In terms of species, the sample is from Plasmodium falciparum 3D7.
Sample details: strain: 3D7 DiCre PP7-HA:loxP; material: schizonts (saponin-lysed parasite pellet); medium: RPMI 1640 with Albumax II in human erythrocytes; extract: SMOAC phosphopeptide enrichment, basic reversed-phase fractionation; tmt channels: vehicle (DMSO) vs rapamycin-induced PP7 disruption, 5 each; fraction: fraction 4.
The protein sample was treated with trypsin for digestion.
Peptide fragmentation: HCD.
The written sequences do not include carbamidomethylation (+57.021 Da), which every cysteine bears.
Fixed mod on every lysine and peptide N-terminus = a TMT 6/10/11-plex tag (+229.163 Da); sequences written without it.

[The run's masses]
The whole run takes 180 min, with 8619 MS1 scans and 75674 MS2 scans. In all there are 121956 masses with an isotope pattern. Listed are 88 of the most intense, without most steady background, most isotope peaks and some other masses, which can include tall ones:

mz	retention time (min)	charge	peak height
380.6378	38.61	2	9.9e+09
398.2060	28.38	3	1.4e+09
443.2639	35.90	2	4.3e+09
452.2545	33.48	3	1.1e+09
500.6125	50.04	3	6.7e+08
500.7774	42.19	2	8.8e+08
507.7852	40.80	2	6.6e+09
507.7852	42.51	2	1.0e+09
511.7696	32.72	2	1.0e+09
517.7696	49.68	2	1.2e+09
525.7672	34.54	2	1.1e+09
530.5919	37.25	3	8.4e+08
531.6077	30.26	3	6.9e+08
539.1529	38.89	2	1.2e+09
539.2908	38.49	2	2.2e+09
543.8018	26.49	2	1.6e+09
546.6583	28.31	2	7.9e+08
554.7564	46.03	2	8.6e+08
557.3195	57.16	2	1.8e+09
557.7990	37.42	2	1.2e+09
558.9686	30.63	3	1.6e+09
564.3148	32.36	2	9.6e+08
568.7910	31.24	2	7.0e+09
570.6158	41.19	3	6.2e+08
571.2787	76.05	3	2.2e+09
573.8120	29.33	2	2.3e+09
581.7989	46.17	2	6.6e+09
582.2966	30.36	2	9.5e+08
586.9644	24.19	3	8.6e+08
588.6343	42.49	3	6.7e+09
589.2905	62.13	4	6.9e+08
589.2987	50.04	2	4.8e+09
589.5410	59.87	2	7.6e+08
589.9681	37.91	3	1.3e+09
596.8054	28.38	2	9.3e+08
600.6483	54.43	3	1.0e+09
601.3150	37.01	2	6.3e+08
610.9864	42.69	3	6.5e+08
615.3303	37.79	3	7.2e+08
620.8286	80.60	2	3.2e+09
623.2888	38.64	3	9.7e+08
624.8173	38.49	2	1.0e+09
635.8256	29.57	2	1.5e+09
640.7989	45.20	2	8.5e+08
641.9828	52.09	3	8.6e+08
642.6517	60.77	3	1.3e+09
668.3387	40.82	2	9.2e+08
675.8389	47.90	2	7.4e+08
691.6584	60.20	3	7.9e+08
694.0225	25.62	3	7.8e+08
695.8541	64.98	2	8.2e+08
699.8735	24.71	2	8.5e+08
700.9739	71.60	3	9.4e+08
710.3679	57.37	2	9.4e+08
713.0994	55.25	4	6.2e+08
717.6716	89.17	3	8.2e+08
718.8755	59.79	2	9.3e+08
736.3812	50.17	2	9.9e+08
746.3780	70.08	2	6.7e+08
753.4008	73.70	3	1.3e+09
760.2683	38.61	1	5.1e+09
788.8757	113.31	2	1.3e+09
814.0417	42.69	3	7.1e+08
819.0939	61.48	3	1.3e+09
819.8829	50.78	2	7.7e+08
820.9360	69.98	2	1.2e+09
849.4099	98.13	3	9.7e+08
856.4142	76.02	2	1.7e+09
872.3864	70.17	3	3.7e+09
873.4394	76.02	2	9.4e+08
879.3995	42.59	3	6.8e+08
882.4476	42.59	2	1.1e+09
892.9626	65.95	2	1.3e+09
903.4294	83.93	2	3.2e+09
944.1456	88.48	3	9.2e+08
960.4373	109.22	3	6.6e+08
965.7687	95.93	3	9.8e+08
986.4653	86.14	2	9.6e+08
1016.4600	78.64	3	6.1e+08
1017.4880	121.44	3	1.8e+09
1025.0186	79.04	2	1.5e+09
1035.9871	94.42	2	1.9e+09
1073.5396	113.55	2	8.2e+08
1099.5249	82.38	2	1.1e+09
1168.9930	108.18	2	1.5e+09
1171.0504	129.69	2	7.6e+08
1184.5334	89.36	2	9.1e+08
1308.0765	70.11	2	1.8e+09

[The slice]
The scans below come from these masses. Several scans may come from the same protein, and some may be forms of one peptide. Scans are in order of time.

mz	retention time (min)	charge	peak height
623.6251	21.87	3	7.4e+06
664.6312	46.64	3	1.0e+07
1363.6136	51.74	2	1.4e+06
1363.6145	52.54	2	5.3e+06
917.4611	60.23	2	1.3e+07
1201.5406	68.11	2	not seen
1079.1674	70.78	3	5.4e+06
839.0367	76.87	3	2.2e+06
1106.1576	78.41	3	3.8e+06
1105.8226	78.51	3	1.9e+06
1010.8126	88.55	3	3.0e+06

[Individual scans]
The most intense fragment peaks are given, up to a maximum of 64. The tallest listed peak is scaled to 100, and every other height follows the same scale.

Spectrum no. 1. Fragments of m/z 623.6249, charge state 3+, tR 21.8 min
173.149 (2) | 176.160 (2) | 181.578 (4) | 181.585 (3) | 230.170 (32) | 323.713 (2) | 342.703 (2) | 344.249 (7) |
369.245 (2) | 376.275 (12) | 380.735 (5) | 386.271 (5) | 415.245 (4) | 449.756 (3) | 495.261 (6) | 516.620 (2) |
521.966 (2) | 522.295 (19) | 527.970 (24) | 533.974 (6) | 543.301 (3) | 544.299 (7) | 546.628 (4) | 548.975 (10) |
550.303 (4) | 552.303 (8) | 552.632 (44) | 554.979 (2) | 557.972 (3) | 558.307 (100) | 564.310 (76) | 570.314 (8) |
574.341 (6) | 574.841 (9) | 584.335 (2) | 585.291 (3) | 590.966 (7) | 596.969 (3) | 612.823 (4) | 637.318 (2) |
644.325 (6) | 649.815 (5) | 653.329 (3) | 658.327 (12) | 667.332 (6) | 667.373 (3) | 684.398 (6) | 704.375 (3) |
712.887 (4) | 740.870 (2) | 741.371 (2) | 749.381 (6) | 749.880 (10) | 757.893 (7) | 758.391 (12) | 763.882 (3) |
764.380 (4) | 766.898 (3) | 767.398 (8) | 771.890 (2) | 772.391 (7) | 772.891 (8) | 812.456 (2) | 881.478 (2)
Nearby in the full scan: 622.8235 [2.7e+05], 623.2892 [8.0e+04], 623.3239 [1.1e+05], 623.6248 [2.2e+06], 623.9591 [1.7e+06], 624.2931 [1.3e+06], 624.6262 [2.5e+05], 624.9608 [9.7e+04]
Proposed peptide: RSQT[Phospho]CS[Phospho]NNRK
Match confidence: 0.75
Could also be: RS[Phospho]QTCS[Phospho]NNRK, 0.15
Too few site-determining ions to place the modification firmly.
Source protein: Guanylate cyclase alpha (GCalpha, Q8IHY1)
Peak assignments under the best match: [(376.275, "y(1)"), (323.713, "y(3)²⁺"), (380.735, "y(4)²⁺"), (386.271, "b(1)"), (415.245, "y(5)-H3PO4²⁺"), (495.261, "y(6)-H3PO4²⁺"), (584.335, "b(3)-NH3"), (684.398, "b(4)-H3PO4"), (764.380, "b(4)-H2O"), (342.703, "b(4)-H3PO4²⁺"), (590.966, "prec-H3PO4³⁺"), (230.170, "tag ion")]

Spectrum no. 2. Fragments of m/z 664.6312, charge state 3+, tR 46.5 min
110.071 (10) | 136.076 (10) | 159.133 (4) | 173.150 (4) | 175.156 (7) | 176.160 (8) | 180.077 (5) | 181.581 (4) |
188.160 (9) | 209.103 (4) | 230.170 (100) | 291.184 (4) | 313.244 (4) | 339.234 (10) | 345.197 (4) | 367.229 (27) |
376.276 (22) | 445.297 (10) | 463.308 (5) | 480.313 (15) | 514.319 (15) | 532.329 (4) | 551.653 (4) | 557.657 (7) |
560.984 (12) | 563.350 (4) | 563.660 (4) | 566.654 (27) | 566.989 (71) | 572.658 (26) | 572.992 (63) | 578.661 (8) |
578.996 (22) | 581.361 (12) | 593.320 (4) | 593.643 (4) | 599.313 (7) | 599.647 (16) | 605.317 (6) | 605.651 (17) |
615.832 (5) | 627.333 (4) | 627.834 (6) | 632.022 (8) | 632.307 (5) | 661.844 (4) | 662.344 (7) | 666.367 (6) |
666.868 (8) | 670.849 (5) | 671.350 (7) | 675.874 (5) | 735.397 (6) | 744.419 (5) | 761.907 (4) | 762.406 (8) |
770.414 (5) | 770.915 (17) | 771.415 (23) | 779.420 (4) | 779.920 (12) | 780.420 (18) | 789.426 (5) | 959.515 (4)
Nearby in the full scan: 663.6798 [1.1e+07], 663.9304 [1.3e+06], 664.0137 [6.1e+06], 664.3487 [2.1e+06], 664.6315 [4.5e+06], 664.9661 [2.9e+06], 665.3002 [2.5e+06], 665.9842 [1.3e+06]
Proposed peptide: HLTYT[Phospho]NS[Phospho]RS[Phospho]SK
Match confidence: 0.40
Could also be: HLTY[Phospho]T[Phospho]NSRS[Phospho]SK, 0.15; HLTY[Phospho]TNS[Phospho]RS[Phospho]SK, 0.15; HLTYT[Phospho]NS[Phospho]RSS[Phospho]K, 0.10
Too few site-determining ions to place the modification firmly.
Source protein: Guanylate cyclase alpha (GCalpha, Q8IHY1), if the peptide is right
Peak assignments under the best match: [(376.276, "y(1)"), (463.308, "y(2)"), (367.229, "b(1)"), (480.313, "b(2)"), (581.361, "b(3)"), (291.184, "b(3)²⁺"), (744.419, "b(4)"), (445.297, "y(2)-H2O"), (532.329, "y(3)-H3PO4"), (563.350, "b(3)-H2O"), (339.234, "a(1)"), (110.071, "imm. H"), (136.076, "imm. Y"), (230.170, "tag ion")]

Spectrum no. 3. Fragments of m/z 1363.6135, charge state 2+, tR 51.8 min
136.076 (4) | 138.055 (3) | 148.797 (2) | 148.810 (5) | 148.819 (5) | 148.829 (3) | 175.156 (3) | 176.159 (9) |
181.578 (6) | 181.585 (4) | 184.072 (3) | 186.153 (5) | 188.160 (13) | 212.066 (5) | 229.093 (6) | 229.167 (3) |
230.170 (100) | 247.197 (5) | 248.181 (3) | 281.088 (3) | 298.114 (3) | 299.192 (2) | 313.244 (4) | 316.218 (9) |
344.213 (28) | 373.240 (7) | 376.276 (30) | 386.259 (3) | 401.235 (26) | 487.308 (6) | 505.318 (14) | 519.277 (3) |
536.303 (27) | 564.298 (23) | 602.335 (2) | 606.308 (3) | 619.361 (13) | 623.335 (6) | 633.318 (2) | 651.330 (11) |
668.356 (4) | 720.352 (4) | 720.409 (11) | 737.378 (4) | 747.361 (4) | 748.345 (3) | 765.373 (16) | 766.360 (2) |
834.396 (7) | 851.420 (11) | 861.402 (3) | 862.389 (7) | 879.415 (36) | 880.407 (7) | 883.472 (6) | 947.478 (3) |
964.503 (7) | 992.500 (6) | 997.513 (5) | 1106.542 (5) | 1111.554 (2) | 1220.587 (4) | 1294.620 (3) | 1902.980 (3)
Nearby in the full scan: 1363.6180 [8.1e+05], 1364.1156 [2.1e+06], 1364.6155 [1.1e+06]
Proposed peptide: NGYSNNINNNNS[Phospho]NNYTNEK
Match confidence: 0.99
Source protein: Guanylate cyclase alpha (GCalpha, Q8IHY1)
Peak assignments: [(376.276, "y(1)"), (505.318, "y(2)"), (619.361, "y(3)"), (720.409, "y(4)"), (883.472, "y(5)"), (997.513, "y(6)"), (1111.554, "y(7)"), (344.213, "b(1)"), (401.235, "b(2)"), (564.298, "b(3)"), (651.330, "b(4)"), (765.373, "b(5)"), (879.415, "b(6)"), (992.500, "b(7)"), (1106.542, "b(8)"), (1220.587, "b(9)"), (487.308, "y(2)-H2O"), (602.335, "y(3)-NH3"), (1294.620, "y(9)-H3PO4"), (633.318, "b(4)-H2O"), (747.361, "b(5)-H2O"), (748.345, "b(5)-NH3"), (861.402, "b(6)-H2O"), (862.389, "b(6)-NH3"), (316.218, "a(1)"), (373.240, "a(2)"), (536.303, "a(3)"), (623.335, "a(4)"), (737.378, "a(5)"), (851.420, "a(6)"), (964.503, "a(7)"), (229.093, "internal NN"), (136.076, "imm. Y"), (230.170, "tag ion")]

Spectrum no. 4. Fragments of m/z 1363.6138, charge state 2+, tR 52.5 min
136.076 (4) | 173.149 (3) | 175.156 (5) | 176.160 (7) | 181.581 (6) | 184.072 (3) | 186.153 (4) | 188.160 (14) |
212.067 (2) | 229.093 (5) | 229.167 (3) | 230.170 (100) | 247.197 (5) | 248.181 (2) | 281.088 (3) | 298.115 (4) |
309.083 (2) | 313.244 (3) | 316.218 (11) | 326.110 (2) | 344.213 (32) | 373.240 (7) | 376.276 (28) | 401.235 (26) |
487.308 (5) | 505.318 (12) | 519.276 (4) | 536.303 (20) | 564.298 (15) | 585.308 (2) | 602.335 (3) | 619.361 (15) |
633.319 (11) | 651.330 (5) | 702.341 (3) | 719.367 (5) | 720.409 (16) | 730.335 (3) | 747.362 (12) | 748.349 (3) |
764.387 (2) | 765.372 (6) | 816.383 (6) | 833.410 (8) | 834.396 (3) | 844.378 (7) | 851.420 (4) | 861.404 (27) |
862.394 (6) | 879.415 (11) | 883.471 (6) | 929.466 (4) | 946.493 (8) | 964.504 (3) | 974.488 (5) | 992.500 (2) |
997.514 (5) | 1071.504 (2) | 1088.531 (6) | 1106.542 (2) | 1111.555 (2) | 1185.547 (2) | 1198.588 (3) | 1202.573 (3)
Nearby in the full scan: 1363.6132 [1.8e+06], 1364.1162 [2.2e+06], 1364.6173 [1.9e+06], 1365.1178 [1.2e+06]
The same precursor as scan 3. Shared peaks include that scan's b(8), y(1), y(2), y(3), y(4), y(5), y(6) and y(7).
Proposed peptide: NGYSNNINNNNS[Phospho]NNYTNEK
Match confidence: 0.98
Source protein: Guanylate cyclase alpha (GCalpha, Q8IHY1)
Peak assignments: [(376.276, "y(1)"), (505.318, "y(2)"), (619.361, "y(3)"), (720.409, "y(4)"), (883.471, "y(5)"), (997.514, "y(6)"), (1111.555, "y(7)"), (344.213, "b(1)"), (401.235, "b(2)"), (564.298, "b(3)"), (651.330, "b(4)"), (765.372, "b(5)"), (879.415, "b(6)"), (992.500, "b(7)"), (1106.542, "b(8)"), (487.308, "y(2)-H2O"), (602.335, "y(3)-NH3"), (633.319, "b(4)-H2O"), (747.362, "b(5)-H2O"), (748.349, "b(5)-NH3"), (861.404, "b(6)-H2O"), (862.394, "b(6)-NH3"), (974.488, "b(7)-H2O"), (1088.531, "b(8)-H2O"), (1202.573, "b(9)-H2O"), (316.218, "a(1)"), (373.240, "a(2)"), (536.303, "a(3)"), (851.420, "a(6)"), (964.504, "a(7)"), (229.093, "internal NN"), (136.076, "imm. Y"), (230.170, "tag ion")]

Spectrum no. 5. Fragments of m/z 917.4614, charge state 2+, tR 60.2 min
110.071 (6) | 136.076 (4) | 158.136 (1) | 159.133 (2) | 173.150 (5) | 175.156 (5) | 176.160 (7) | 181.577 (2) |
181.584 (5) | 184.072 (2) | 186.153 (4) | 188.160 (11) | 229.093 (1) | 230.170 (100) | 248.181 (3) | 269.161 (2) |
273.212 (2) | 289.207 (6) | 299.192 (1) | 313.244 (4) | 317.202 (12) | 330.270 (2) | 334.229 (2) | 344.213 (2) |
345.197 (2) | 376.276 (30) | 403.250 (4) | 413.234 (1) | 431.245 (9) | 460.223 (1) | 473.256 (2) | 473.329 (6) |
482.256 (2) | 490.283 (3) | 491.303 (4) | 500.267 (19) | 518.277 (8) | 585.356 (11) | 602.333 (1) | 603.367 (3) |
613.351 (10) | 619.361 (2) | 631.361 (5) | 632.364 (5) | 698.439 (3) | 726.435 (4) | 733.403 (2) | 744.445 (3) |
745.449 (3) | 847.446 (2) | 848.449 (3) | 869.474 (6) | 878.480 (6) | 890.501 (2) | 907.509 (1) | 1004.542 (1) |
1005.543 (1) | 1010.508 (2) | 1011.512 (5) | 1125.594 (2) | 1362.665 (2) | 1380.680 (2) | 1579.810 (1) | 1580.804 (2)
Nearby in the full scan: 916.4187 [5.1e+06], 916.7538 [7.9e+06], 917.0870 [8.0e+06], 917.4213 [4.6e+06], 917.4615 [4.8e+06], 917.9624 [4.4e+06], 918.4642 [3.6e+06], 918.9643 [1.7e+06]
Proposed peptide: SNSIIY[Phospho]NNQDK
Match confidence: 0.95
Source protein: Guanylate cyclase alpha (GCalpha, Q8IHY1)
Peak assignments: [(376.276, "y(1)"), (491.303, "y(2)"), (619.361, "y(3)"), (733.403, "y(4)"), (847.446, "y(5)"), (317.202, "b(1)"), (431.245, "b(2)"), (518.277, "b(3)"), (631.361, "b(4)"), (744.445, "b(5)"), (602.333, "y(3)-NH3"), (413.234, "b(2)-H2O"), (500.267, "b(3)-H2O"), (613.351, "b(4)-H2O"), (726.435, "b(5)-H2O"), (289.207, "a(1)"), (403.250, "a(2)"), (490.283, "a(3)"), (603.367, "a(4)"), (136.076, "imm. Y"), (230.170, "tag ion")]

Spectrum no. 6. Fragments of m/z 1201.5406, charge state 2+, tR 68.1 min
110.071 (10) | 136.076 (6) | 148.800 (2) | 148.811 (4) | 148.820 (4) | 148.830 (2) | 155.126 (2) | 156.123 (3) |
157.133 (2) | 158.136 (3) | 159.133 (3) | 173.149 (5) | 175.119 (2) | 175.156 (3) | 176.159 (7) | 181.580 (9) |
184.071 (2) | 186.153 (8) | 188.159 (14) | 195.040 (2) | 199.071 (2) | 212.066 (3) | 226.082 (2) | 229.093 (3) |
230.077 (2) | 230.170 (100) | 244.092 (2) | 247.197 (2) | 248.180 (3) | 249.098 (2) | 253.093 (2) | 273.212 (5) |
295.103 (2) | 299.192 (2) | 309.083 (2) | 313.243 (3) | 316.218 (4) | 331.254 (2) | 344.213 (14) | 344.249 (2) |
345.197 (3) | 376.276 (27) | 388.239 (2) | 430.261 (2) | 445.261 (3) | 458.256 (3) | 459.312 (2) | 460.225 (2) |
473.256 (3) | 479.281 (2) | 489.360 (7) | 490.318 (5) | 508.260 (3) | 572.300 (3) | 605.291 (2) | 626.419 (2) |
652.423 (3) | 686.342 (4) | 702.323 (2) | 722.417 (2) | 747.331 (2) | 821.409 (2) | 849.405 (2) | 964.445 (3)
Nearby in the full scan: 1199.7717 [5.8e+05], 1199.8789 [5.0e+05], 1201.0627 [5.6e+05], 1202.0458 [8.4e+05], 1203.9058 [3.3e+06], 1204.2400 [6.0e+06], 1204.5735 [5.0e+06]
Proposed peptide: NNNNYNY[Phospho]NSNNDYIK
Match confidence: 0.45
Could also be: NNNNYNYNS[Phospho]NNDYIK, 0.35; NNNNY[Phospho]NYNSNNDYIK, 0.05
Too few site-determining ions to place the modification firmly.
Source protein: Guanylate cyclase alpha (GCalpha, Q8IHY1)
Peak assignments under the best match: [(376.276, "y(1)"), (489.360, "y(2)"), (652.423, "y(3)"), (344.213, "b(1)"), (458.256, "b(2)"), (572.300, "b(3)"), (686.342, "b(4)"), (849.405, "b(5)"), (316.218, "a(1)"), (430.261, "a(2)"), (821.409, "a(5)"), (136.076, "imm. Y"), (230.170, "tag ion")]

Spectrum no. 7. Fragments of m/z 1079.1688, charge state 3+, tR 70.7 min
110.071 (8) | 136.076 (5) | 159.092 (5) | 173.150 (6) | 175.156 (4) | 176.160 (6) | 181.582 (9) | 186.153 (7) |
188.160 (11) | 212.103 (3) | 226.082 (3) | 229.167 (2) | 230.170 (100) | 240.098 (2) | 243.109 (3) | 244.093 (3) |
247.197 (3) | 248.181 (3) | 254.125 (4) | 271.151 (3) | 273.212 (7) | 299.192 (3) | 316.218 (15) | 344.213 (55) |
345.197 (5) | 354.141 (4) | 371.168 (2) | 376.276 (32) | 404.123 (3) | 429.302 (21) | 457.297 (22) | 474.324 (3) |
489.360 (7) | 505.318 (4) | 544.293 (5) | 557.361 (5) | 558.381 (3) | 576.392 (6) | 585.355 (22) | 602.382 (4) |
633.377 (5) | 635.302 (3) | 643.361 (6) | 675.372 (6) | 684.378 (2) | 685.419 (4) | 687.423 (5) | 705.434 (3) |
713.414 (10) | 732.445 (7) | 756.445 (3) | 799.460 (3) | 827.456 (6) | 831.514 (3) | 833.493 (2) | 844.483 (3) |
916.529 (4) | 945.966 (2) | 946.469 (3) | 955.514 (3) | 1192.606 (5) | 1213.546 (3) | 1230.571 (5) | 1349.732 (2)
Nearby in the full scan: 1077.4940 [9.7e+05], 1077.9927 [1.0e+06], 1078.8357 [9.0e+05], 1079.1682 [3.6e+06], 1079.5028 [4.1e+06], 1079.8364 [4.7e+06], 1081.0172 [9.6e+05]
Proposed peptide: NIQQNQCDQWEDNRYT[Phospho]QESIK
Match confidence: 0.99
Source protein: Guanylate cyclase alpha (GCalpha, Q8IHY1)
Peak assignments: [(376.276, "y(1)"), (489.360, "y(2)"), (576.392, "y(3)"), (705.434, "y(4)"), (833.493, "y(5)"), (344.213, "b(1)"), (457.297, "b(2)"), (585.355, "b(3)"), (713.414, "b(4)"), (827.456, "b(5)"), (955.514, "b(6)"), (1230.571, "b(8)"), (558.381, "y(3)-H2O"), (687.423, "y(4)-H2O"), (916.529, "y(6)-H3PO4"), (1349.732, "y(9)-H3PO4"), (675.372, "y(9)-H3PO4²⁺"), (1213.546, "b(8)-NH3"), (316.218, "a(1)"), (429.302, "a(2)"), (557.361, "a(3)"), (685.419, "a(4)"), (799.460, "a(5)"), (243.109, "internal QN"), (244.093, "internal DQ"), (271.151, "internal NR"), (371.168, "internal QQN"), (404.123, "internal QCD"), (136.076, "imm. Y"), (159.092, "imm. W"), (230.170, "tag ion")]

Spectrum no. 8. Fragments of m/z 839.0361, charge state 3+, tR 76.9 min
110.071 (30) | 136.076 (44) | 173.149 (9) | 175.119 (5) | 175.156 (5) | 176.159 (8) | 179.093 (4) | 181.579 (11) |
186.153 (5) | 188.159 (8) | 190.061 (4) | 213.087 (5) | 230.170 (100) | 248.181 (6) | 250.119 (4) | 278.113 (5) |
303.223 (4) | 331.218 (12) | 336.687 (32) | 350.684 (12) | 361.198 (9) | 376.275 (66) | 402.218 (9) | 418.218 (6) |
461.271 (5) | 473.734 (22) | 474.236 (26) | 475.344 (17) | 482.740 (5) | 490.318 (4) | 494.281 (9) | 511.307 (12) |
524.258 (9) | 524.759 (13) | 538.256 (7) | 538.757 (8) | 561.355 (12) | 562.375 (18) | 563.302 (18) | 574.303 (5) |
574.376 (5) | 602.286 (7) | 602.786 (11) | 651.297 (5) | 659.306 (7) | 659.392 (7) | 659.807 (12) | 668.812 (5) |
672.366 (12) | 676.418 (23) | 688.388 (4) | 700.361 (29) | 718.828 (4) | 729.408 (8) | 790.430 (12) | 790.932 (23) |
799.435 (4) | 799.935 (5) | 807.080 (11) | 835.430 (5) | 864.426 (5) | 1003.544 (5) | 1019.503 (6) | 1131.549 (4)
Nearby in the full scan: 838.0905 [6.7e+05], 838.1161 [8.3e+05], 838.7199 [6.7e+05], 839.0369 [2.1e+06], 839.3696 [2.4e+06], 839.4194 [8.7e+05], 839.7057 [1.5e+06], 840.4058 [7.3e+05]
Proposed peptide: TYS[Phospho]HYTEQNYY[Phospho]NSVK
Match confidence: 0.45
Could also be: TYS[Phospho]HYTEQNY[Phospho]YNSVK, 0.45
Too few site-determining ions to place the modification firmly.
Source protein: Guanylate cyclase alpha (GCalpha, Q8IHY1)
Peak assignments under the best match: [(376.275, "y(1)"), (475.344, "y(2)"), (562.375, "y(3)"), (676.418, "y(4)"), (331.218, "b(1)"), (494.281, "b(2)"), (659.392, "y(4)-NH3"), (563.302, "b(3)-H3PO4"), (700.361, "b(4)-H3PO4"), (350.684, "b(4)-H3PO4²⁺"), (482.740, "b(6)-H3PO4²⁺"), (303.223, "a(1)"), (110.071, "imm. H"), (136.076, "imm. Y"), (230.170, "tag ion")]

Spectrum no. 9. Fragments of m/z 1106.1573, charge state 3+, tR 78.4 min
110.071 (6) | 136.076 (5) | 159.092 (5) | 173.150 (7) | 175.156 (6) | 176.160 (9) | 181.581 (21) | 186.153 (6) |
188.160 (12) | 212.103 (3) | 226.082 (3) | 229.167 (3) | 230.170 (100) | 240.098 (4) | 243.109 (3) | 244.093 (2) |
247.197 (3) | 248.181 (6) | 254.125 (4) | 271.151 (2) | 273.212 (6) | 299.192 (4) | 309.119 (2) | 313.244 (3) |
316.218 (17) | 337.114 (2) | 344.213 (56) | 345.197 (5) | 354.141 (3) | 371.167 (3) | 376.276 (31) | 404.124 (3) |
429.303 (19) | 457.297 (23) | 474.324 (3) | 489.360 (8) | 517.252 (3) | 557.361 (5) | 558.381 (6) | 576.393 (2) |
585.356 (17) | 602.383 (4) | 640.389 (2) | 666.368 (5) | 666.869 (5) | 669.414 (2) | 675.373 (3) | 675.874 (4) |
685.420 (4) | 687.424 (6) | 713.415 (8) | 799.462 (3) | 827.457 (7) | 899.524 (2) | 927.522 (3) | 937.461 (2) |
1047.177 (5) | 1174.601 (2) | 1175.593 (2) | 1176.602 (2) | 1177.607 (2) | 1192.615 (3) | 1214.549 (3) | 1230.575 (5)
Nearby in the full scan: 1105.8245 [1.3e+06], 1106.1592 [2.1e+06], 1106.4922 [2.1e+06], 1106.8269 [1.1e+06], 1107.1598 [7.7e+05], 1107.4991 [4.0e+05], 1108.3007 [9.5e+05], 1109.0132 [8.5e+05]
Proposed peptide: NIQQNQCDQWEDNRYT[Phospho]QES[Phospho]IK as its M+1 isotope
Match confidence: 0.35
Could also be: NIQQNQCDQWEDNRY[Phospho]TQES[Phospho]IK as its M+1 isotope, 0.30; NIQQNQCDQWEDNRY[Phospho]T[Phospho]QESIK as its M+1 isotope, 0.25
Too few site-determining ions to place the modification firmly.
Source protein: Guanylate cyclase alpha (GCalpha, Q8IHY1)
Peak assignments under the best match: [(376.276, "y(1)"), (489.360, "y(2)"), (344.213, "b(1)"), (457.297, "b(2)"), (585.356, "b(3)"), (713.415, "b(4)"), (827.457, "b(5)"), (1230.575, "b(8)"), (558.381, "y(3)-H3PO4"), (687.424, "y(4)-H3PO4"), (316.218, "a(1)"), (429.303, "a(2)"), (557.361, "a(3)"), (685.420, "a(4)"), (799.462, "a(5)"), (243.109, "internal QN"), (244.093, "internal DQ"), (271.151, "internal NR"), (371.167, "internal QQN"), (404.124, "internal QCD"), (136.076, "imm. Y"), (159.092, "imm. W"), (230.170, "tag ion")]

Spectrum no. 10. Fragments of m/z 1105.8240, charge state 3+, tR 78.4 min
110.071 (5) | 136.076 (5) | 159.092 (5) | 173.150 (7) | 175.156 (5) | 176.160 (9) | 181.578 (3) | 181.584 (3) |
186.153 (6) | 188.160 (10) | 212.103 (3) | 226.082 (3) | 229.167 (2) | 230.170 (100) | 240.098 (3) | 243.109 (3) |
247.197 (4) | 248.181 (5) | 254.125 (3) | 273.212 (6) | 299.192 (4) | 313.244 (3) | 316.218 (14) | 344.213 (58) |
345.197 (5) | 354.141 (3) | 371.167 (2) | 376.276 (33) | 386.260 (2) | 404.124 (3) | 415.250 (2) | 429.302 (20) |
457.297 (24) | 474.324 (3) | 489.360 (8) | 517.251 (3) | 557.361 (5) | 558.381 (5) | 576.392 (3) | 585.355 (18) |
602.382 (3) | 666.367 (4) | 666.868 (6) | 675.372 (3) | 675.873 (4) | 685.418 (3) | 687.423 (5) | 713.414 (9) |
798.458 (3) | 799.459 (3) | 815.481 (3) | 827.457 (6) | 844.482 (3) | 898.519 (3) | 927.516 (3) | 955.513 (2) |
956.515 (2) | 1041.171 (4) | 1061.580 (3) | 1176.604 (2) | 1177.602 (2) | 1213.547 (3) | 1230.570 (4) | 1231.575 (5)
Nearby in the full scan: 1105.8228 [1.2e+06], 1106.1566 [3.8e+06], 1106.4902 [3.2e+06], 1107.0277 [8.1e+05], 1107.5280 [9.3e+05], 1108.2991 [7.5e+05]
Proposed peptide: NIQQNQCDQWEDNRYT[Phospho]QES[Phospho]IK
Match confidence: 0.45
Could also be: NIQQNQCDQWEDNRY[Phospho]TQES[Phospho]IK, 0.35; NIQQNQCDQWEDNRY[Phospho]T[Phospho]QESIK, 0.20
Too few site-determining ions to place the modification firmly.
Source protein: Guanylate cyclase alpha (GCalpha, Q8IHY1)
Peak assignments under the best match: [(376.276, "y(1)"), (489.360, "y(2)"), (344.213, "b(1)"), (457.297, "b(2)"), (585.355, "b(3)"), (713.414, "b(4)"), (827.457, "b(5)"), (955.513, "b(6)"), (1230.570, "b(8)"), (558.381, "y(3)-H3PO4"), (687.423, "y(4)-H3PO4"), (815.481, "y(5)-H3PO4"), (1213.547, "b(8)-NH3"), (316.218, "a(1)"), (429.302, "a(2)"), (557.361, "a(3)"), (685.418, "a(4)"), (799.459, "a(5)"), (927.516, "a(6)"), (243.109, "internal QN"), (371.167, "internal QQN"), (404.124, "internal QCD"), (136.076, "imm. Y"), (159.092, "imm. W"), (230.170, "tag ion"), (956.515, "b(6)+i"), (1231.575, "b(8)+i")]

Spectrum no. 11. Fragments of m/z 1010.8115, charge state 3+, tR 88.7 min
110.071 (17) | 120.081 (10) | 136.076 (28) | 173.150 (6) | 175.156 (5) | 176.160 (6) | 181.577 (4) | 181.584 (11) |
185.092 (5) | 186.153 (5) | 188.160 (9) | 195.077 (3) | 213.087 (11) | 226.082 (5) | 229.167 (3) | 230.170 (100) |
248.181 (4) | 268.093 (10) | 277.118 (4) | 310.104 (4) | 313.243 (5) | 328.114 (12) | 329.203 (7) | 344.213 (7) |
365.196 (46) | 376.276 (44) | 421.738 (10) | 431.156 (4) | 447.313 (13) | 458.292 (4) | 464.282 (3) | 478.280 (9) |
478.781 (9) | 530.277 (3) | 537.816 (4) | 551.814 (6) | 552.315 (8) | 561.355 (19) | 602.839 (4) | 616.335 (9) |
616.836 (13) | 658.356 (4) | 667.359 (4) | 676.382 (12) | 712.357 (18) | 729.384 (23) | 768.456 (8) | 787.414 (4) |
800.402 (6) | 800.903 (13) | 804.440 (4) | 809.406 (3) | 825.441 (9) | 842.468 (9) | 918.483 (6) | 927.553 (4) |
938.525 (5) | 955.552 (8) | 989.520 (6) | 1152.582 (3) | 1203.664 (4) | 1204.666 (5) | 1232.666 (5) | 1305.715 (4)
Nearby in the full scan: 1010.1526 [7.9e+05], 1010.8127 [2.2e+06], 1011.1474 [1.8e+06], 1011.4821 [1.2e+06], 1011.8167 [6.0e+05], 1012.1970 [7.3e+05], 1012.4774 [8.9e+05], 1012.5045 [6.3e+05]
Proposed peptide: NRNDIIFETS[Phospho]TDYYANQDNAK
Match confidence: 0.40
Could also be: NRNDIIFETST[Phospho]DYYANQDNAK, 0.35; NRNDIIFET[Phospho]STDYYANQDNAK, 0.20
Too few site-determining ions to place the modification firmly.
Source protein: Guanylate cyclase alpha (GCalpha, Q8IHY1)
Peak assignments under the best match: [(376.276, "y(1)"), (447.313, "y(2)"), (561.355, "y(3)"), (676.382, "y(4)"), (804.440, "y(5)"), (918.483, "y(6)"), (989.520, "y(7)"), (1152.582, "y(8)"), (344.213, "b(1)"), (729.384, "b(4)"), (365.196, "b(4)²⁺"), (842.468, "b(5)"), (421.738, "b(5)²⁺"), (955.552, "b(6)"), (478.280, "b(6)²⁺"), (551.814, "b(7)²⁺"), (616.335, "b(8)²⁺"), (787.414, "y(5)-NH3"), (712.357, "b(4)-NH3"), (825.441, "b(5)-NH3"), (938.525, "b(6)-NH3"), (809.406, "b(12)-H3PO4²⁺"), (927.553, "a(6)"), (277.118, "internal FE"), (120.081, "imm. F"), (136.076, "imm. Y"), (230.170, "tag ion"), (478.781, "b(6)²⁺+i"), (552.315, "b(7)²⁺+i"), (616.836, "b(8)²⁺+i")]

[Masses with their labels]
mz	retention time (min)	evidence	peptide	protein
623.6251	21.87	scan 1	RSQT[Phospho]CS[Phospho]NNRK (site uncertain)	GCalpha
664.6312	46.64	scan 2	HLTYT[Phospho]NS[Phospho]RS[Phospho]SK (only a guess)	GCalpha, if the peptide is right
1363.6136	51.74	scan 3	NGYSNNINNNNS[Phospho]NNYTNEK	GCalpha
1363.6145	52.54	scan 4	NGYSNNINNNNS[Phospho]NNYTNEK	GCalpha
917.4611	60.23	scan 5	SNSIIY[Phospho]NNQDK	GCalpha
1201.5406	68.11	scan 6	NNNNYNY[Phospho]NSNNDYIK (site uncertain)	GCalpha
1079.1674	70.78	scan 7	NIQQNQCDQWEDNRYT[Phospho]QESIK	GCalpha
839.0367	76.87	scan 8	TYS[Phospho]HYTEQNYY[Phospho]NSVK (site uncertain)	GCalpha
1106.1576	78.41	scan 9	NIQQNQCDQWEDNRYT[Phospho]QES[Phospho]IK as its M+1 isotope (site uncertain)	GCalpha
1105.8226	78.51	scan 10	NIQQNQCDQWEDNRYT[Phospho]QES[Phospho]IK (site uncertain)	GCalpha
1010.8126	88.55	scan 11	NRNDIIFETS[Phospho]TDYYANQDNAK (site uncertain)	GCalpha

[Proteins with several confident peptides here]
- Scans 1, 3, 4, 5, 6, 7, 8, 9, 10 and 11: 7 peptides of Guanylate cyclase alpha (GCalpha, Q8IHY1). These scans cover residues 893-907, 1060-1074, 1097-1117, 1267-1287, 1317-1326, 1415-1425 and 1431-1449 of its 4226 residues. Scan 2 may belong here too.